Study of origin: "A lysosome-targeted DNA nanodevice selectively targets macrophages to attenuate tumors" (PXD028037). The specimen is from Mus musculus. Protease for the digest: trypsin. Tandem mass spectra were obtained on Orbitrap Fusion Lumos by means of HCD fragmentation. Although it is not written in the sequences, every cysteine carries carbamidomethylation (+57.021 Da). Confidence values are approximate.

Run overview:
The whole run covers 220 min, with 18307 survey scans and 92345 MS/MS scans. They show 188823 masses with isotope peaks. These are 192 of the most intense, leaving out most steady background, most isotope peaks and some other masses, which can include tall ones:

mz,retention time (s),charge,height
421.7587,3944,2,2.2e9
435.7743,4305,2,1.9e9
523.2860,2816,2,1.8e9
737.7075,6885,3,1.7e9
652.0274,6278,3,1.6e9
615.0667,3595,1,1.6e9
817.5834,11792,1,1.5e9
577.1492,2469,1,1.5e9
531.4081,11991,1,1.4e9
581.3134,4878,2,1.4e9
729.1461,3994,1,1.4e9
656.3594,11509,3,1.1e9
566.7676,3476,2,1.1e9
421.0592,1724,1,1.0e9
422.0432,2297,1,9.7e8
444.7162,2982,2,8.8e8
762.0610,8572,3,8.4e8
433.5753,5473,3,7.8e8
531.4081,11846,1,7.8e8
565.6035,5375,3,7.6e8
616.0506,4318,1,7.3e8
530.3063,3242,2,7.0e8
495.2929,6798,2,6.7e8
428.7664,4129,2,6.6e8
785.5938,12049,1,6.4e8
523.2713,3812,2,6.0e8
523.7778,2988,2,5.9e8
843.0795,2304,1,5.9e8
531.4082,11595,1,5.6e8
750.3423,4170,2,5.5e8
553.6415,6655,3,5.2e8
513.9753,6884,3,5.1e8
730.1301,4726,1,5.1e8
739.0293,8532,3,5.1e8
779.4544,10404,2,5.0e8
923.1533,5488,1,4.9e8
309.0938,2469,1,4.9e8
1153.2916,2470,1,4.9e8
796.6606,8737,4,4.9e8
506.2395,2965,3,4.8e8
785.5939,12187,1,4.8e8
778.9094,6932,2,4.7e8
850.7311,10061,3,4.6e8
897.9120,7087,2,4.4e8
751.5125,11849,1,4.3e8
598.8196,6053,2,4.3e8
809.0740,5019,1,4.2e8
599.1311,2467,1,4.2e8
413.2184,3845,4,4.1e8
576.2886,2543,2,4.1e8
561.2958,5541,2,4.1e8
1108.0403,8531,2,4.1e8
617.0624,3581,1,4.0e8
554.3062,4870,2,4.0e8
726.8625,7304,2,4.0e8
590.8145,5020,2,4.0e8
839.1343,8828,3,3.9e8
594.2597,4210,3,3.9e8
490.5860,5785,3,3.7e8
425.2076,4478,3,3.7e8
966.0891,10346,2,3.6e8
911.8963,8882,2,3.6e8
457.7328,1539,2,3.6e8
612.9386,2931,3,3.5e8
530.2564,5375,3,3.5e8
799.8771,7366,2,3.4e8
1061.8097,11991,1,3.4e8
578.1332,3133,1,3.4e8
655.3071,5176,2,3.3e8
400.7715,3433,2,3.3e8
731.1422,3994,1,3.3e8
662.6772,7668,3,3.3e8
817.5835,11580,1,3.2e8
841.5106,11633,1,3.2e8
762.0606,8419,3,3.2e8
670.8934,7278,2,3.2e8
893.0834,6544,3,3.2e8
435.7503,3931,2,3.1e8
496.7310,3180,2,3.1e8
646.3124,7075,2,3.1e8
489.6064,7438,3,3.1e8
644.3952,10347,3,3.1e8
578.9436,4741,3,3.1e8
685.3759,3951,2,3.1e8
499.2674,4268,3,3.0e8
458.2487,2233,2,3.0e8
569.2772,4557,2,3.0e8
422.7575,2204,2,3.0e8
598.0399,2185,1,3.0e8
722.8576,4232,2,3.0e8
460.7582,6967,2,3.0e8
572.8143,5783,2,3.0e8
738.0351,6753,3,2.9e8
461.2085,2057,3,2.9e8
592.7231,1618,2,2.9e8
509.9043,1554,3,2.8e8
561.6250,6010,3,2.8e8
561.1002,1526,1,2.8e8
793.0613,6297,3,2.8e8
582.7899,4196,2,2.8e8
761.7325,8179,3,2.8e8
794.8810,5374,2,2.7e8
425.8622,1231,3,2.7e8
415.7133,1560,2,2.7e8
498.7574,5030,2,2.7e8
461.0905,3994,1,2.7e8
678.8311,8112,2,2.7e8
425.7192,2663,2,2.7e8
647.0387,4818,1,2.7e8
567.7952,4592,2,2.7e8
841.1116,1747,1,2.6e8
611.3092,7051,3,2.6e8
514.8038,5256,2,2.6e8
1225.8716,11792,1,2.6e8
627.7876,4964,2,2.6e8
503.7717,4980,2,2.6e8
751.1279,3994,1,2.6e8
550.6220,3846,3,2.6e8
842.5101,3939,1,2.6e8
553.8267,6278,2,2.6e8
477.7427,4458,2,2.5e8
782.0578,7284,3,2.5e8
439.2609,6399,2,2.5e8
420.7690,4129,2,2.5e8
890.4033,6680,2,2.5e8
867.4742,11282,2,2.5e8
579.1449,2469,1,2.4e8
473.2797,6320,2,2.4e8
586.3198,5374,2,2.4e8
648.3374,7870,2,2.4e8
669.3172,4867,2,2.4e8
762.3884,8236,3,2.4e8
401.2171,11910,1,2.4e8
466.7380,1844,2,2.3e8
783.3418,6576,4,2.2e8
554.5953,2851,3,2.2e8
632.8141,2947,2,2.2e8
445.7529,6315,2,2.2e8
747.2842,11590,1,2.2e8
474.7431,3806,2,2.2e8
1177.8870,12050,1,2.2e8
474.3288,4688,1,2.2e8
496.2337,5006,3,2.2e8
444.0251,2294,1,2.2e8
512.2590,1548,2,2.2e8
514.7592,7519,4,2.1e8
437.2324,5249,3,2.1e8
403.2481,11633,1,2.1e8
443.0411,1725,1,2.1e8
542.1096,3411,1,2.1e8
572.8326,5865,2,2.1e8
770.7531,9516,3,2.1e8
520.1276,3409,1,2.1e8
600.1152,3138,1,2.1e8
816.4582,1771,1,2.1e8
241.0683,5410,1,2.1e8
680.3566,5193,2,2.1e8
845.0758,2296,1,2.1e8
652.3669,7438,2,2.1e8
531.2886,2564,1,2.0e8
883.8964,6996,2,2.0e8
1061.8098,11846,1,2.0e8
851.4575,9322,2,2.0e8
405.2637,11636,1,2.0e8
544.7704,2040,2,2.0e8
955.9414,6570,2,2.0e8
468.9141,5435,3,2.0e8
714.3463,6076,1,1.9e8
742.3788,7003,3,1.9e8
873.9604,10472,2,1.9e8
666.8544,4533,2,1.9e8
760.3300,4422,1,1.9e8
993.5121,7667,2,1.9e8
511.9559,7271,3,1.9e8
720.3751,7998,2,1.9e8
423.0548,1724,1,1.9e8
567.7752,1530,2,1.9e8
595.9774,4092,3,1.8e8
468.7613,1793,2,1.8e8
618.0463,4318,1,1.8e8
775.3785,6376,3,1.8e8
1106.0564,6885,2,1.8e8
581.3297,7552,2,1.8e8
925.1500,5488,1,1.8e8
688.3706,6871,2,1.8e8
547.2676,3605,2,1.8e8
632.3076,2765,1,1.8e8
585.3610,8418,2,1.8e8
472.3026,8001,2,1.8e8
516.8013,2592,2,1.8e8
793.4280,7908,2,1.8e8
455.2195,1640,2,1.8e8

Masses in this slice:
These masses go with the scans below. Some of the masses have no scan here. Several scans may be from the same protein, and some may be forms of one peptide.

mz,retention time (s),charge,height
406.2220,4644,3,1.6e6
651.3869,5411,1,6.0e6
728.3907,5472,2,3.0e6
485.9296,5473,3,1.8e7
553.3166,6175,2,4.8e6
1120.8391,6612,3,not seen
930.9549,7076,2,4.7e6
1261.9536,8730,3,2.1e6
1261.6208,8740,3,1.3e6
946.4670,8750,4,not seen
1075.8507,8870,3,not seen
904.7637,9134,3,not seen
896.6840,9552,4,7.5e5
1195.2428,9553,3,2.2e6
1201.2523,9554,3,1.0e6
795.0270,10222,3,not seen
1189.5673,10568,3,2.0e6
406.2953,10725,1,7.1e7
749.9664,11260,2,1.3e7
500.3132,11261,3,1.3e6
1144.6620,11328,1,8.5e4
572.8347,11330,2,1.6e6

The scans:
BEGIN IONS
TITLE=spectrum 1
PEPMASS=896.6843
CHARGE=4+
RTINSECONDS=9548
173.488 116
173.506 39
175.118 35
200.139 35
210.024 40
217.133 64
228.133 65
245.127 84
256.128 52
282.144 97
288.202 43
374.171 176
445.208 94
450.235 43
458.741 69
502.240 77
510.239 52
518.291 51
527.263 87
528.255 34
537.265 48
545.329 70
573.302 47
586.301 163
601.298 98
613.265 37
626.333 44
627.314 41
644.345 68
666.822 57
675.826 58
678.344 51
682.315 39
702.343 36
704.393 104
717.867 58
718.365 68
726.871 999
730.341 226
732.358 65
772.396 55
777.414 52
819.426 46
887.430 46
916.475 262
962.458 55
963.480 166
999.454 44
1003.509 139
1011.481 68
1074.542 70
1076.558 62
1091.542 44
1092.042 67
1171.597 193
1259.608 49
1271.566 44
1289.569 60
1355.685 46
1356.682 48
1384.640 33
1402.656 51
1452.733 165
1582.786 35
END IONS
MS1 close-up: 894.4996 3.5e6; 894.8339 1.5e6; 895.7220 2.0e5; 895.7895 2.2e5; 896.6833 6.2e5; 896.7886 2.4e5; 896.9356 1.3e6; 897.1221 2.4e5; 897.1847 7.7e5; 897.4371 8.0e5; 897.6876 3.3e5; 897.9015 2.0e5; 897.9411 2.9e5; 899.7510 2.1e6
Sequences that fit: {"QVMSVVQDEESGLPFEAGVEPPSPASPDSVTELR": "almost certain, 99%"}
Annotation: {"726.871": "y14²⁺", "916.475": "y8", "1171.597": "y11", "374.171": "PFE internal", "1452.733": "y14", "586.301": "y11²⁺", "1003.509": "y9", "704.393": "y6", "601.298": "PFEAGV internal", "282.144": "PPS internal", "445.208": "PFEA internal", "527.263": "b5-H2O", "245.127": "PF internal", "1074.542": "y10", "458.741": "y8²⁺", "718.365": "y14-NH3²⁺", "644.345": "b6", "1092.042": "y21²⁺ isotope", "228.133": "b2", "217.133": "PF-CO internal", "1289.569": "b12", "717.867": "y14-H2O²⁺", "772.396": "b7", "256.128": "SPA internal", "678.344": "y13²⁺", "1402.656": "b13", "518.291": "y4", "537.265": "PPSPAS internal", "1356.682": "y13 isotope", "819.426": "y7", "887.430": "b8", "1355.685": "y13", "1271.566": "b12-H2O", "999.454": "b9-NH3", "1091.542": "y21²⁺", "626.333": "b6-H2O", "450.235": "y8-NH3²⁺", "288.202": "y2", "627.314": "b6-NH3", "175.118": "y1", "200.139": "a2", "528.255": "b5-NH3", "1384.640": "b13-H2O"}

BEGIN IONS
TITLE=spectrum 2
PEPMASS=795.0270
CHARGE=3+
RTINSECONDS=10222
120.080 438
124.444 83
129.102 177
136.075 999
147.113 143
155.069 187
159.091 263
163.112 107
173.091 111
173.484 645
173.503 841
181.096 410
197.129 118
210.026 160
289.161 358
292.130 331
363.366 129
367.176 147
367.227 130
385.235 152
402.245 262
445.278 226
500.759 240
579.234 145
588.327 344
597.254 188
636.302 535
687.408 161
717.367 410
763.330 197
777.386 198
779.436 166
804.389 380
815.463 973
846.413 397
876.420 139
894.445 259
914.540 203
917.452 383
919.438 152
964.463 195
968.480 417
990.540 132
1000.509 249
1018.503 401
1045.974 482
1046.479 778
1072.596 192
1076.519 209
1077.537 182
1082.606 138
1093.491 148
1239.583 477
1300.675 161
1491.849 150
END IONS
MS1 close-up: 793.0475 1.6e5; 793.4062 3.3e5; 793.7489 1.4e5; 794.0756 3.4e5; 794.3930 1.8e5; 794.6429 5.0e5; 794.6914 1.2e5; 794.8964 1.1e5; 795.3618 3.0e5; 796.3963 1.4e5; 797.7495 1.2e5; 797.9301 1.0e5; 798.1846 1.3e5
Sequences that fit: unassigned

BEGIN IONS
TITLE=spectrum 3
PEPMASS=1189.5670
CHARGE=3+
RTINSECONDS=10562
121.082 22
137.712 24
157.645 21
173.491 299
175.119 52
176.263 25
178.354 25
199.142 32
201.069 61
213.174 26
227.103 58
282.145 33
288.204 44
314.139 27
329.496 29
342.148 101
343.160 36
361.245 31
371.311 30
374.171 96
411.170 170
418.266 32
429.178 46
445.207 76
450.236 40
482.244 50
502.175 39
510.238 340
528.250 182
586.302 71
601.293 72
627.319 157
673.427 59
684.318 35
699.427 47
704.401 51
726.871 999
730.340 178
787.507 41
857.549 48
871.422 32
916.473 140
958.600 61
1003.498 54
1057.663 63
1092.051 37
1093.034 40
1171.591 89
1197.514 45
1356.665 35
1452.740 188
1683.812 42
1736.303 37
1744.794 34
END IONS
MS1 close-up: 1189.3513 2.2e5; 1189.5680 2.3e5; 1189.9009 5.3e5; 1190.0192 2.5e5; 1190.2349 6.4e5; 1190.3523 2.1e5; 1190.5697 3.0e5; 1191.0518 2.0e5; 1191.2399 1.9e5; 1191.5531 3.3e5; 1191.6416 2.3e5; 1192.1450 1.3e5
Relative to scan 1, this peptide measures about 17.03 Da lighter. Shared peaks include scan 1's y2, y6, y8, y9, y11, y11²⁺, y14 and y14²⁺. Moved by the same mass: scan 1's b6 to 627.319.
Sequences that fit: {"(pyro)-QVMSVVQDEESGLPFEAGVEPPSPASPDSVTELR": "highly likely, 90%"}
Annotation: {"726.871": "y14²⁺", "510.238": "b5-H2O", "1452.740": "y14", "528.250": "b5", "411.170": "b4-H2O", "627.319": "b6", "916.473": "y8", "342.148": "b3", "374.171": "PFE internal", "1171.591": "y11", "445.207": "PFEA internal", "586.302": "y11²⁺", "227.103": "EP internal", "1003.498": "y9", "175.119": "y1", "704.401": "y6", "429.178": "b4", "1197.514": "b11-H2O", "288.204": "y2", "450.236": "PPSPA internal", "502.175": "QDEE internal", "343.160": "VQD internal", "282.145": "PPS internal"}

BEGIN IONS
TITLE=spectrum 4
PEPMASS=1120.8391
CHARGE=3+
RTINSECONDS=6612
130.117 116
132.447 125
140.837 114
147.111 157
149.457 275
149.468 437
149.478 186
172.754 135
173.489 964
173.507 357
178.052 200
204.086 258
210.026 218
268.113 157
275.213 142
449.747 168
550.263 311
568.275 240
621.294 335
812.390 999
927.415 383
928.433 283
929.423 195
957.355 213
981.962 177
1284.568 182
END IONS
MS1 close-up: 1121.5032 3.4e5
Sequences that fit: unknown

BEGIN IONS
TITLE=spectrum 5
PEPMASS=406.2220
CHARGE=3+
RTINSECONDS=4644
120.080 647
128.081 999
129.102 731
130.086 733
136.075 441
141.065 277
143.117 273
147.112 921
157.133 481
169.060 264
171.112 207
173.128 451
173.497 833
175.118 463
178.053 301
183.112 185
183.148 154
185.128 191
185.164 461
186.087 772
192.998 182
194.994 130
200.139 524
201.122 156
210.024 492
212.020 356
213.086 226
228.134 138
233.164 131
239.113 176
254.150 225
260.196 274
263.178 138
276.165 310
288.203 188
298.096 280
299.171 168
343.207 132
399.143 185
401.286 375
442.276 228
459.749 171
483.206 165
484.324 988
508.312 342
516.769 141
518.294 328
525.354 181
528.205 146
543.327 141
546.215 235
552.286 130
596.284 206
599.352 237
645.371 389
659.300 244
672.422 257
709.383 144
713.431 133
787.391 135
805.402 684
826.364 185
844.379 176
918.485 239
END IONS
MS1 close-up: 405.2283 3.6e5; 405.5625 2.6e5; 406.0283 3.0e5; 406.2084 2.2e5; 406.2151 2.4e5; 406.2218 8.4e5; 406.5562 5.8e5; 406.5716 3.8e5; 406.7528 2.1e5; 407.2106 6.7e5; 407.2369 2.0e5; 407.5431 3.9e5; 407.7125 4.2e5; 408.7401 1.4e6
Sequences that fit: {"IANLCHTFIK": "almost certain, 99%"}
Annotation: {"147.112": "y1", "130.086": "y1-NH3", "129.102": "y1-H2O", "805.402": "y6", "120.080": "imm F", "157.133": "a2", "645.371": "y5", "508.312": "y4", "260.196": "y2", "918.485": "y7", "546.215": "CHTF internal", "185.128": "b2", "399.143": "CHT internal", "459.749": "y7²⁺", "299.171": "b3", "516.769": "y8²⁺", "787.391": "y6-H2O", "552.286": "y9²⁺"}

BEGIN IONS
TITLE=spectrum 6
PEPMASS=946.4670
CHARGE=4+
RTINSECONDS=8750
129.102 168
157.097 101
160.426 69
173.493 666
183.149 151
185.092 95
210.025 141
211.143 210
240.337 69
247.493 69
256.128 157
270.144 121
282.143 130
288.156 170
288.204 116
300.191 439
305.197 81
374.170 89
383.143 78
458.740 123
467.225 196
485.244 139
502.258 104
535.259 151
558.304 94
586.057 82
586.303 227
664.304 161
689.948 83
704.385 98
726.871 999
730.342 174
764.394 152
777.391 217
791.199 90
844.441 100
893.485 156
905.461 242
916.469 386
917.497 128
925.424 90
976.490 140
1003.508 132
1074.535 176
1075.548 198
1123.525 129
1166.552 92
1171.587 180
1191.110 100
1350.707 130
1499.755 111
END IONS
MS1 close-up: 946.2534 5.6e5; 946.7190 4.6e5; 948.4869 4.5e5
Against scan 1, the neutral mass is about 199.13 Da heavier. The peaks in common include that scan's y6, y8, y8²⁺, y9, y10, y11, y11²⁺ and y14²⁺.
Sequences that fit: {"AKQVMSVVQDEESGLPFEAGVEPPSPASPDSVTELR": "about even, 60%"}
Annotation: {"726.871": "y14²⁺", "916.469": "y8", "586.303": "y11²⁺", "1171.587": "y11", "1074.535": "y10", "288.156": "SVT internal", "664.304": "b12-NH3²⁺", "256.128": "SPA internal", "1003.508": "y9", "282.143": "PPS internal", "458.740": "y8²⁺", "270.144": "SVT-H2O internal", "288.204": "y2", "502.258": "y9²⁺", "704.385": "y6", "558.304": "b5", "374.170": "PFE internal"}

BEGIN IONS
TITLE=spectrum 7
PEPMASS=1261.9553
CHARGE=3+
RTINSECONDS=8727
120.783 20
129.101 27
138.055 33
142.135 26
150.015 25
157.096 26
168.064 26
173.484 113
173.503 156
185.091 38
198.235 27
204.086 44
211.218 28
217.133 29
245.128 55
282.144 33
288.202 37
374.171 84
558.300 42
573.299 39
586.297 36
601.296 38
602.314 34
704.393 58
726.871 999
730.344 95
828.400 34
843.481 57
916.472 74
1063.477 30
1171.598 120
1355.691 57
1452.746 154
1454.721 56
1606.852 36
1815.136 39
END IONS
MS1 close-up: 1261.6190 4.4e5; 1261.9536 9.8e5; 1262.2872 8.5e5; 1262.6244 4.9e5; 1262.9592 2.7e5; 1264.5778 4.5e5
Sequences that fit: {"AKQVMSVVQDEESGLPFEAGVEPPSPASPDSVTELR picked at isotope +1": "about even, 60%"}
Annotation: {"726.871": "y14²⁺", "1452.746": "y14", "1171.598": "y11", "374.171": "PFE internal", "916.472": "y8", "704.393": "y6", "843.481": "b8", "1355.691": "y13", "245.128": "PF internal", "558.300": "b5", "185.091": "PS internal", "601.296": "PFEAGV internal", "288.202": "y2", "586.297": "y11²⁺", "282.144": "PPS internal", "217.133": "PF-CO internal", "129.101": "GV-CO internal", "157.096": "GV internal"}

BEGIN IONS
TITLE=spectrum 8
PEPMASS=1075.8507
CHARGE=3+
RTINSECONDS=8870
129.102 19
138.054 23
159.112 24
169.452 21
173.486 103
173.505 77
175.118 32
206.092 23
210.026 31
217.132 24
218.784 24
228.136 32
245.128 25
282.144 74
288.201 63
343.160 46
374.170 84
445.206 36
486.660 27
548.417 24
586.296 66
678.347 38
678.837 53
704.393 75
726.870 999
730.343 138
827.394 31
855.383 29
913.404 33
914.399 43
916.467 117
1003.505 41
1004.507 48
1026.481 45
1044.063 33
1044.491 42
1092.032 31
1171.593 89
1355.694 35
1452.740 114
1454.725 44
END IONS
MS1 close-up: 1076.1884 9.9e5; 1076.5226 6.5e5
Compared with scan 1, this peptide measures about 358.18 Da lighter. Shared peaks include that scan's y8, y9, y11, y11²⁺, y13, y13²⁺, y14 and y14²⁺. Shifted by that mass: that scan's b13 to 1044.491 (b10 here).
Sequences that fit: {"SVVQDEESGLPFEAGVEPPSPASPDSVTELR": "highly likely, 90%"}
Annotation: {"726.870": "y14²⁺", "916.467": "y8", "1452.740": "y14", "1171.593": "y11", "374.170": "PFE internal", "704.393": "y6", "282.144": "PPS internal", "586.296": "y11²⁺", "288.201": "y2", "1004.507": "y9 isotope", "343.160": "VQD internal", "1026.481": "b10-H2O", "1044.491": "b10", "1003.505": "y9", "678.347": "y13²⁺", "445.206": "PFEA internal", "1355.694": "y13", "913.404": "b9-H2O", "228.136": "VQ internal", "175.118": "y1", "245.128": "PF internal", "159.112": "a2", "217.132": "PF-CO internal"}

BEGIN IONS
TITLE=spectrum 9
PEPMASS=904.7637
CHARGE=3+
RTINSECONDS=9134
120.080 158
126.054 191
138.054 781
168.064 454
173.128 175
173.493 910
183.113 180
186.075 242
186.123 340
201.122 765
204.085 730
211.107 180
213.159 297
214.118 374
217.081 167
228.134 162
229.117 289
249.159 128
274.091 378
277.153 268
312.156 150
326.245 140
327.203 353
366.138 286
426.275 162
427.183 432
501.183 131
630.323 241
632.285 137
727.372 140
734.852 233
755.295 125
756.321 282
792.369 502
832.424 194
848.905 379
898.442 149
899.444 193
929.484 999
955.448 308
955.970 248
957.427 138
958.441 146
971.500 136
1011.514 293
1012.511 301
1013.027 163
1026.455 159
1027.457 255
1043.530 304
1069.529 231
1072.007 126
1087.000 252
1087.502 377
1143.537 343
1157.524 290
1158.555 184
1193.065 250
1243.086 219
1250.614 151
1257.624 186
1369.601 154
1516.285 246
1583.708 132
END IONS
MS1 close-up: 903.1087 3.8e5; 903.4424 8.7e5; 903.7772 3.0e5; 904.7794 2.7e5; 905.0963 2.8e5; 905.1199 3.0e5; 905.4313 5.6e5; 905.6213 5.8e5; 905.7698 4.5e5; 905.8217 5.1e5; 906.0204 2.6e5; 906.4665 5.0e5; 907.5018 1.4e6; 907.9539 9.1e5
Sequences that fit: {"EVTDMNLNVIN(deam)EGGIDKLGEYMEK": "highly likely, 90%"}
Annotation: {"201.122": "a2", "792.369": "y14²⁺", "427.183": "b4-H2O", "848.905": "y15²⁺", "327.203": "LNV internal", "955.448": "y17²⁺", "229.117": "b2", "756.321": "y6", "734.852": "y13²⁺", "211.107": "b2-H2O", "228.134": "GGI internal", "312.156": "b3-H2O", "898.442": "y16²⁺", "1583.708": "y14", "1072.007": "b20²⁺"}

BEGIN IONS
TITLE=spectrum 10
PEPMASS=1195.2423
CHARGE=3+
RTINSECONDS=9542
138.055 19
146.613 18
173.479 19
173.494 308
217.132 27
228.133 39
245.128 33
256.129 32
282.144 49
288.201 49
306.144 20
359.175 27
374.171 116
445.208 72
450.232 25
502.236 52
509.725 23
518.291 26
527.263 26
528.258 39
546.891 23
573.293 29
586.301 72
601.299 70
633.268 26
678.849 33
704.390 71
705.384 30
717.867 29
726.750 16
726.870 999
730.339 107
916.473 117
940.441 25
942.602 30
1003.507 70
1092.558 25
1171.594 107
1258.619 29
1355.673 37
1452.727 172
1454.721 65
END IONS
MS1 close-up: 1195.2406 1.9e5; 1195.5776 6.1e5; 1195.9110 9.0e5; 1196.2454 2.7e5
The same neutral mass as scan 1, at another charge and at about the same time. Shared peaks include scan 1's y6, y8, y9, y11, y11²⁺, y13, y14 and y14²⁺.
Sequences that fit: {"QVMSVVQDEESGLPFEAGVEPPSPASPDSVTELR": "highly likely, 90%"}
Annotation: {"726.870": "y14²⁺", "1452.727": "y14", "916.473": "y8", "374.171": "PFE internal", "1171.594": "y11", "586.301": "y11²⁺", "445.208": "PFEA internal", "704.390": "y6", "1003.507": "y9", "601.299": "PFEAGV internal", "288.201": "y2", "282.144": "PPS internal", "228.133": "b2", "1355.673": "y13", "245.128": "PF internal", "256.129": "SPA internal", "1258.619": "y12", "717.867": "y14-H2O²⁺", "217.132": "PF-CO internal", "359.175": "b3", "527.263": "b5-H2O", "518.291": "y4", "450.232": "y8-NH3²⁺"}

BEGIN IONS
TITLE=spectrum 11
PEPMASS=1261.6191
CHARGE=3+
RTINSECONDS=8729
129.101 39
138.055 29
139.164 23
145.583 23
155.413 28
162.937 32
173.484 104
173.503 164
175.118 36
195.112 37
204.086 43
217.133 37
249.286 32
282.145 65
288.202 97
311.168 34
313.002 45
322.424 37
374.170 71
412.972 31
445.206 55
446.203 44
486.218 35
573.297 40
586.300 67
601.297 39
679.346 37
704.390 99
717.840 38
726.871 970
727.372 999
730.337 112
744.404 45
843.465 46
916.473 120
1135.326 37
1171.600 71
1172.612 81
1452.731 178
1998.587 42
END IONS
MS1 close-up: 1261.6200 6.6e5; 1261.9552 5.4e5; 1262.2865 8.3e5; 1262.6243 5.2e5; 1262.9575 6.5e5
Compared with scan 1, this peptide measures about 199.13 Da heavier. Recurring here: that scan's y1, y2, y6, y8, y11, y11²⁺, y14 and y14²⁺. Moved by the same mass: that scan's b6 to 843.465 (b8 here).
Sequences that fit: {"AKQVMSVVQDEESGLPFEAGVEPPSPASPDSVTELR": "about even, 60%"}
Annotation: {"727.372": "b7-NH3", "726.871": "y14²⁺", "1452.731": "y14", "916.473": "y8", "704.390": "y6", "288.202": "y2", "1172.612": "y11 isotope", "1171.600": "y11", "374.170": "PFE internal", "586.300": "y11²⁺", "282.145": "PPS internal", "445.206": "PFEA internal", "843.465": "b8", "744.404": "b7", "446.203": "QVMS internal", "601.297": "PFEAGV internal", "195.112": "PP internal", "175.118": "y1", "311.168": "b3-NH3"}

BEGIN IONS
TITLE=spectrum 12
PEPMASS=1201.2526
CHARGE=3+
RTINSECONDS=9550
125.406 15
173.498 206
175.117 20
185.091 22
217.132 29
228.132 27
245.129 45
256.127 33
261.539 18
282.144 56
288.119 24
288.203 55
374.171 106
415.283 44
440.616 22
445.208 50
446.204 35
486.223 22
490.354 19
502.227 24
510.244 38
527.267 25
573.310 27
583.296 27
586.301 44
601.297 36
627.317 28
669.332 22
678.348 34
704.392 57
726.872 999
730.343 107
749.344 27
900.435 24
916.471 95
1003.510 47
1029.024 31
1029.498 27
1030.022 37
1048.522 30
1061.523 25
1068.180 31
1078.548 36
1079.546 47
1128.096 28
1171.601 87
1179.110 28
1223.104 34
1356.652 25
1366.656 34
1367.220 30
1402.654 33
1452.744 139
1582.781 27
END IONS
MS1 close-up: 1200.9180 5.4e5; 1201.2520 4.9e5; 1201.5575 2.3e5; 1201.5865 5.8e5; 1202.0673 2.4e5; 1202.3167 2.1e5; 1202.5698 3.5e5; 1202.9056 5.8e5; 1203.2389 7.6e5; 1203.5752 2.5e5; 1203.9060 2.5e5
Sequences that fit: {"QVMSVVQDEESGLP(ox)FEAGVEPPSPASPDSVTELR picked at isotope +2": "highly likely, 90%"}
Annotation: {"726.872": "y14²⁺", "1452.744": "y14", "916.471": "y8", "1171.601": "y11", "704.392": "y6", "282.144": "PPS internal", "288.203": "y2", "1003.510": "y9", "586.301": "y11²⁺", "446.204": "b4", "678.348": "y13²⁺", "1402.654": "b13", "256.127": "SPA internal", "627.317": "b6-NH3", "228.132": "b2", "527.267": "b5-H2O", "185.091": "PS internal", "669.332": "y13-H2O²⁺", "175.117": "y1"}

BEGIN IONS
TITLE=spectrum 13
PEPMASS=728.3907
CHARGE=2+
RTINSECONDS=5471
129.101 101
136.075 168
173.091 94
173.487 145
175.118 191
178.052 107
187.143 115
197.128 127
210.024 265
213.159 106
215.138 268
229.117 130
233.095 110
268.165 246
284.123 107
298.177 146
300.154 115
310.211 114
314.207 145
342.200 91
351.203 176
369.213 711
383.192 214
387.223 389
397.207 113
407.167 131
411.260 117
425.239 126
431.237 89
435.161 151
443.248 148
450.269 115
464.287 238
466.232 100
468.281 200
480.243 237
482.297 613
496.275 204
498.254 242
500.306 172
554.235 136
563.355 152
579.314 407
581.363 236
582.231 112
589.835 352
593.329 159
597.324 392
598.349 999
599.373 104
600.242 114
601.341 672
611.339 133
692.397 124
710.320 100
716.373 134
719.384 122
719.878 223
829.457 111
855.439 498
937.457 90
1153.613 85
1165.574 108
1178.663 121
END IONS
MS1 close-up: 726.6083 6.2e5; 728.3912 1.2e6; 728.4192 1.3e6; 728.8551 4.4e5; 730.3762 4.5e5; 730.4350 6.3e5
Sequences that fit: {"MEPLRLDGLQQR": "almost certain, 99%"}
Annotation: {"598.349": "y10²⁺", "601.341": "y5", "855.439": "b7", "589.835": "y10-NH3²⁺", "719.878": "precursor-NH3²⁺", "175.118": "y1", "716.373": "y6", "719.384": "precursor-H2O²⁺", "1178.663": "y10-NH3", "829.457": "y7", "233.095": "a2", "431.237": "y3", "1153.613": "b10"}

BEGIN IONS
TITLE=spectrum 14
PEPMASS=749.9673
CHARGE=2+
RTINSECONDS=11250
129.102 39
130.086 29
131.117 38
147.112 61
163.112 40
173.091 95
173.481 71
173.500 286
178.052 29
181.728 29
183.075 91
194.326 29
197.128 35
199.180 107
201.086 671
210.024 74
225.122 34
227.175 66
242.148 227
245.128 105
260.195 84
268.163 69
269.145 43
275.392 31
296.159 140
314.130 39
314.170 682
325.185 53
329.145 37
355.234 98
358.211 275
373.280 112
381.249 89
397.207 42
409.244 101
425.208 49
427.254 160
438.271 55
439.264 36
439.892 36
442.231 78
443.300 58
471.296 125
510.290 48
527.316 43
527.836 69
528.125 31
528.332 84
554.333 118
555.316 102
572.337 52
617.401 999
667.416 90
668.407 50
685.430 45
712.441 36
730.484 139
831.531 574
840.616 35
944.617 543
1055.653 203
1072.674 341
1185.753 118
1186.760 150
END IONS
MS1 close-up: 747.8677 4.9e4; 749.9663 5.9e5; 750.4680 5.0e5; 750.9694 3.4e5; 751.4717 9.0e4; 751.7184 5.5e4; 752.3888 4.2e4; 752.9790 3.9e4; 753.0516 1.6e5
Sequences that fit: {"EALLQITIPFLLK": "almost certain, 99%"}
Annotation: {"617.401": "y5", "314.170": "b3", "201.086": "b2", "831.531": "y7", "944.617": "y8", "1072.674": "y9", "358.211": "IPF internal", "242.148": "LQ internal", "1055.653": "y9-NH3", "427.254": "b4", "1186.760": "y10 isotope", "296.159": "b3-H2O", "730.484": "y6", "471.296": "IPFL internal", "1185.753": "y10", "373.280": "y3", "199.180": "LL-CO internal", "245.128": "PF internal", "555.316": "b5", "409.244": "b4-H2O", "355.234": "LLQ internal", "173.091": "a2", "183.075": "b2-H2O", "260.195": "y2", "528.332": "y9-NH3²⁺", "527.836": "y9-H2O²⁺", "227.175": "LL internal", "147.112": "y1", "527.316": "a5", "129.102": "y1-H2O", "130.086": "y1-NH3"}

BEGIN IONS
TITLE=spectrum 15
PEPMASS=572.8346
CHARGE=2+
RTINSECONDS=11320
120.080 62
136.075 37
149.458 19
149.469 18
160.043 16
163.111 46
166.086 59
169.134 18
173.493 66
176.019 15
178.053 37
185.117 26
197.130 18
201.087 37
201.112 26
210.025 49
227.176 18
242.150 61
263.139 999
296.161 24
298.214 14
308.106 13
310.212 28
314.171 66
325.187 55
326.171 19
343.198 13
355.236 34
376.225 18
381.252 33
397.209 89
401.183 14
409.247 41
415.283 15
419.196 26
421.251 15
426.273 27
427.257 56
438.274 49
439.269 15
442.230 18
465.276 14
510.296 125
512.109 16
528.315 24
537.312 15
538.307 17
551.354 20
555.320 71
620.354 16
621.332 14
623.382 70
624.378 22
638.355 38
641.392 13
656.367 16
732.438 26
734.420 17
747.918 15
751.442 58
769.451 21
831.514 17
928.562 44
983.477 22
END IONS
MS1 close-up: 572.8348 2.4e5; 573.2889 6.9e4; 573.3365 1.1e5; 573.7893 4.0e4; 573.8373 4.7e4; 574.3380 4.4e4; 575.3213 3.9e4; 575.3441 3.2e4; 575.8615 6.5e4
Compared with scan 14, this peptide measures about 354.27 Da lighter. Shared peaks include that scan's b2, b3, b4 and b5. Moved by the same mass: that scan's y5 to 263.139 (y2 here), y6 to 376.225 (y3 here).
Sequences that fit: {"EALLQITIPF": "almost certain, 98%"}
Annotation: {"263.139": "y2", "555.320": "b5", "314.171": "b3", "120.080": "imm F", "242.150": "LQ internal", "166.086": "y1", "751.442": "b7-H2O", "427.257": "b4", "325.187": "QIT-H2O internal", "409.247": "b4-H2O", "201.087": "b2", "355.236": "LLQ internal", "426.273": "ALLQ internal", "296.161": "b3-H2O", "769.451": "b7", "227.176": "LL internal", "376.225": "y3", "831.514": "y7", "537.312": "b5-H2O", "298.214": "ALL internal", "343.198": "QIT internal"}

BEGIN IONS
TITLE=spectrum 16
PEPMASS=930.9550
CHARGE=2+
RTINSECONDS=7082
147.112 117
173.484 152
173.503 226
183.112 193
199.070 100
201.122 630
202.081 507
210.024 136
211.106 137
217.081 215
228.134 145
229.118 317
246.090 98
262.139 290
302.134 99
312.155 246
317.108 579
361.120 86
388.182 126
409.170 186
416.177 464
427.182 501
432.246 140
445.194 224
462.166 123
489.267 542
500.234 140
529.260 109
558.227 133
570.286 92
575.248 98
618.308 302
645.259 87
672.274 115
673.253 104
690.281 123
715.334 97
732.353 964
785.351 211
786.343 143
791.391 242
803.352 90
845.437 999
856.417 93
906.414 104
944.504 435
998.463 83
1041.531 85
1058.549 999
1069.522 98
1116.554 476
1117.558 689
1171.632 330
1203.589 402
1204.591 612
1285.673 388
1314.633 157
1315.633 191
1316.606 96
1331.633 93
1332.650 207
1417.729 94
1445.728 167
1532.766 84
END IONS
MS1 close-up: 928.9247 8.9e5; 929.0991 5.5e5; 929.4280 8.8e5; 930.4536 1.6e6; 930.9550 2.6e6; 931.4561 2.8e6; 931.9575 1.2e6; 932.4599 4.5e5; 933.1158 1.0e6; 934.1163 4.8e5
Sequences that fit: {"EVTDMNLNVINEGGIDK": "almost certain, 99%"}
Annotation: {"1058.549": "y10", "845.437": "y8", "732.353": "y7", "201.122": "a2", "489.267": "y5", "427.182": "b4-H2O", "944.504": "y9", "1285.673": "y12", "1171.632": "y11", "229.118": "b2", "618.308": "y6", "262.139": "y2", "312.155": "b3-H2O", "445.194": "b4", "217.081": "TD internal", "785.351": "b7-H2O", "228.134": "NL internal", "786.343": "b7-NH3", "432.246": "y4", "211.106": "b2-H2O", "558.227": "b5-H2O", "690.281": "b6", "462.166": "TDMN internal", "147.112": "y1", "672.274": "b6-H2O", "673.253": "b6-NH3", "199.070": "TD-H2O internal", "246.090": "MN internal", "715.334": "y7-NH3", "803.352": "b7", "361.120": "DMN internal", "1041.531": "y10-NH3", "998.463": "b9-H2O"}
Looks chimeric with: NSDVLQSPLDSTARDEL (2+), giving b2 202.081, b3 317.108, b4 416.177, b5 529.260, y7 791.391, y8 906.414, b10 1069.522, y10 1116.554, y11 1203.589

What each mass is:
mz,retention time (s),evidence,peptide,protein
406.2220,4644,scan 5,IANLCHTFIK,Eif2b1
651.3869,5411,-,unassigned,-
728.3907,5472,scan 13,MEPLRLDGLQQR,Niban2
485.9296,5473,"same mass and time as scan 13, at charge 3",MEPLRLDGLQQR,Niban2
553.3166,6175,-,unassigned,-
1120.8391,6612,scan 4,unassigned,-
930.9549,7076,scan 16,EVTDMNLNVINEGGIDK,Niban2
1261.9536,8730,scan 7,AKQVMSVVQDEESGLPFEAGVEPPSPASPDSVTELR picked at isotope +1 (uncertain),"Niban2, if the peptide is right"
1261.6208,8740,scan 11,AKQVMSVVQDEESGLPFEAGVEPPSPASPDSVTELR (uncertain),"Niban2, if the peptide is right"
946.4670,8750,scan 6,AKQVMSVVQDEESGLPFEAGVEPPSPASPDSVTELR (uncertain),"Niban2, if the peptide is right"
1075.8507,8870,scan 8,SVVQDEESGLPFEAGVEPPSPASPDSVTELR,Niban2
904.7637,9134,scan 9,EVTDMNLNVIN(deam)EGGIDKLGEYMEK,Niban2
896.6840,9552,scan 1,QVMSVVQDEESGLPFEAGVEPPSPASPDSVTELR,Niban2
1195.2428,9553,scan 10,QVMSVVQDEESGLPFEAGVEPPSPASPDSVTELR,Niban2
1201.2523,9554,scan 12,QVMSVVQDEESGLP(ox)FEAGVEPPSPASPDSVTELR picked at isotope +2,Niban2
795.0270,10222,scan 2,unassigned,-
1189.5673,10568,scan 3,(pyro)-QVMSVVQDEESGLPFEAGVEPPSPASPDSVTELR,Niban2
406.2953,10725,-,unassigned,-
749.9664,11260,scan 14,EALLQITIPFLLK,Niban2
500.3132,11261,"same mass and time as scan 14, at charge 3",EALLQITIPFLLK,Niban2
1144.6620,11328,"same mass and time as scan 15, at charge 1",EALLQITIPF,Niban2
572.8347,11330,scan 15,EALLQITIPF,Niban2

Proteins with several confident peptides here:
- Scans 1, 3, 8, 9, 10, 12, 13, 14, 15 and 16: 7 peptides of Protein Niban 2 (Niban2, Q8R1F1). These scans cover residues 368-391, 409-420, 494-506 and 625-658 of its 749 residues. Scans 6, 7 and 11 may belong here too.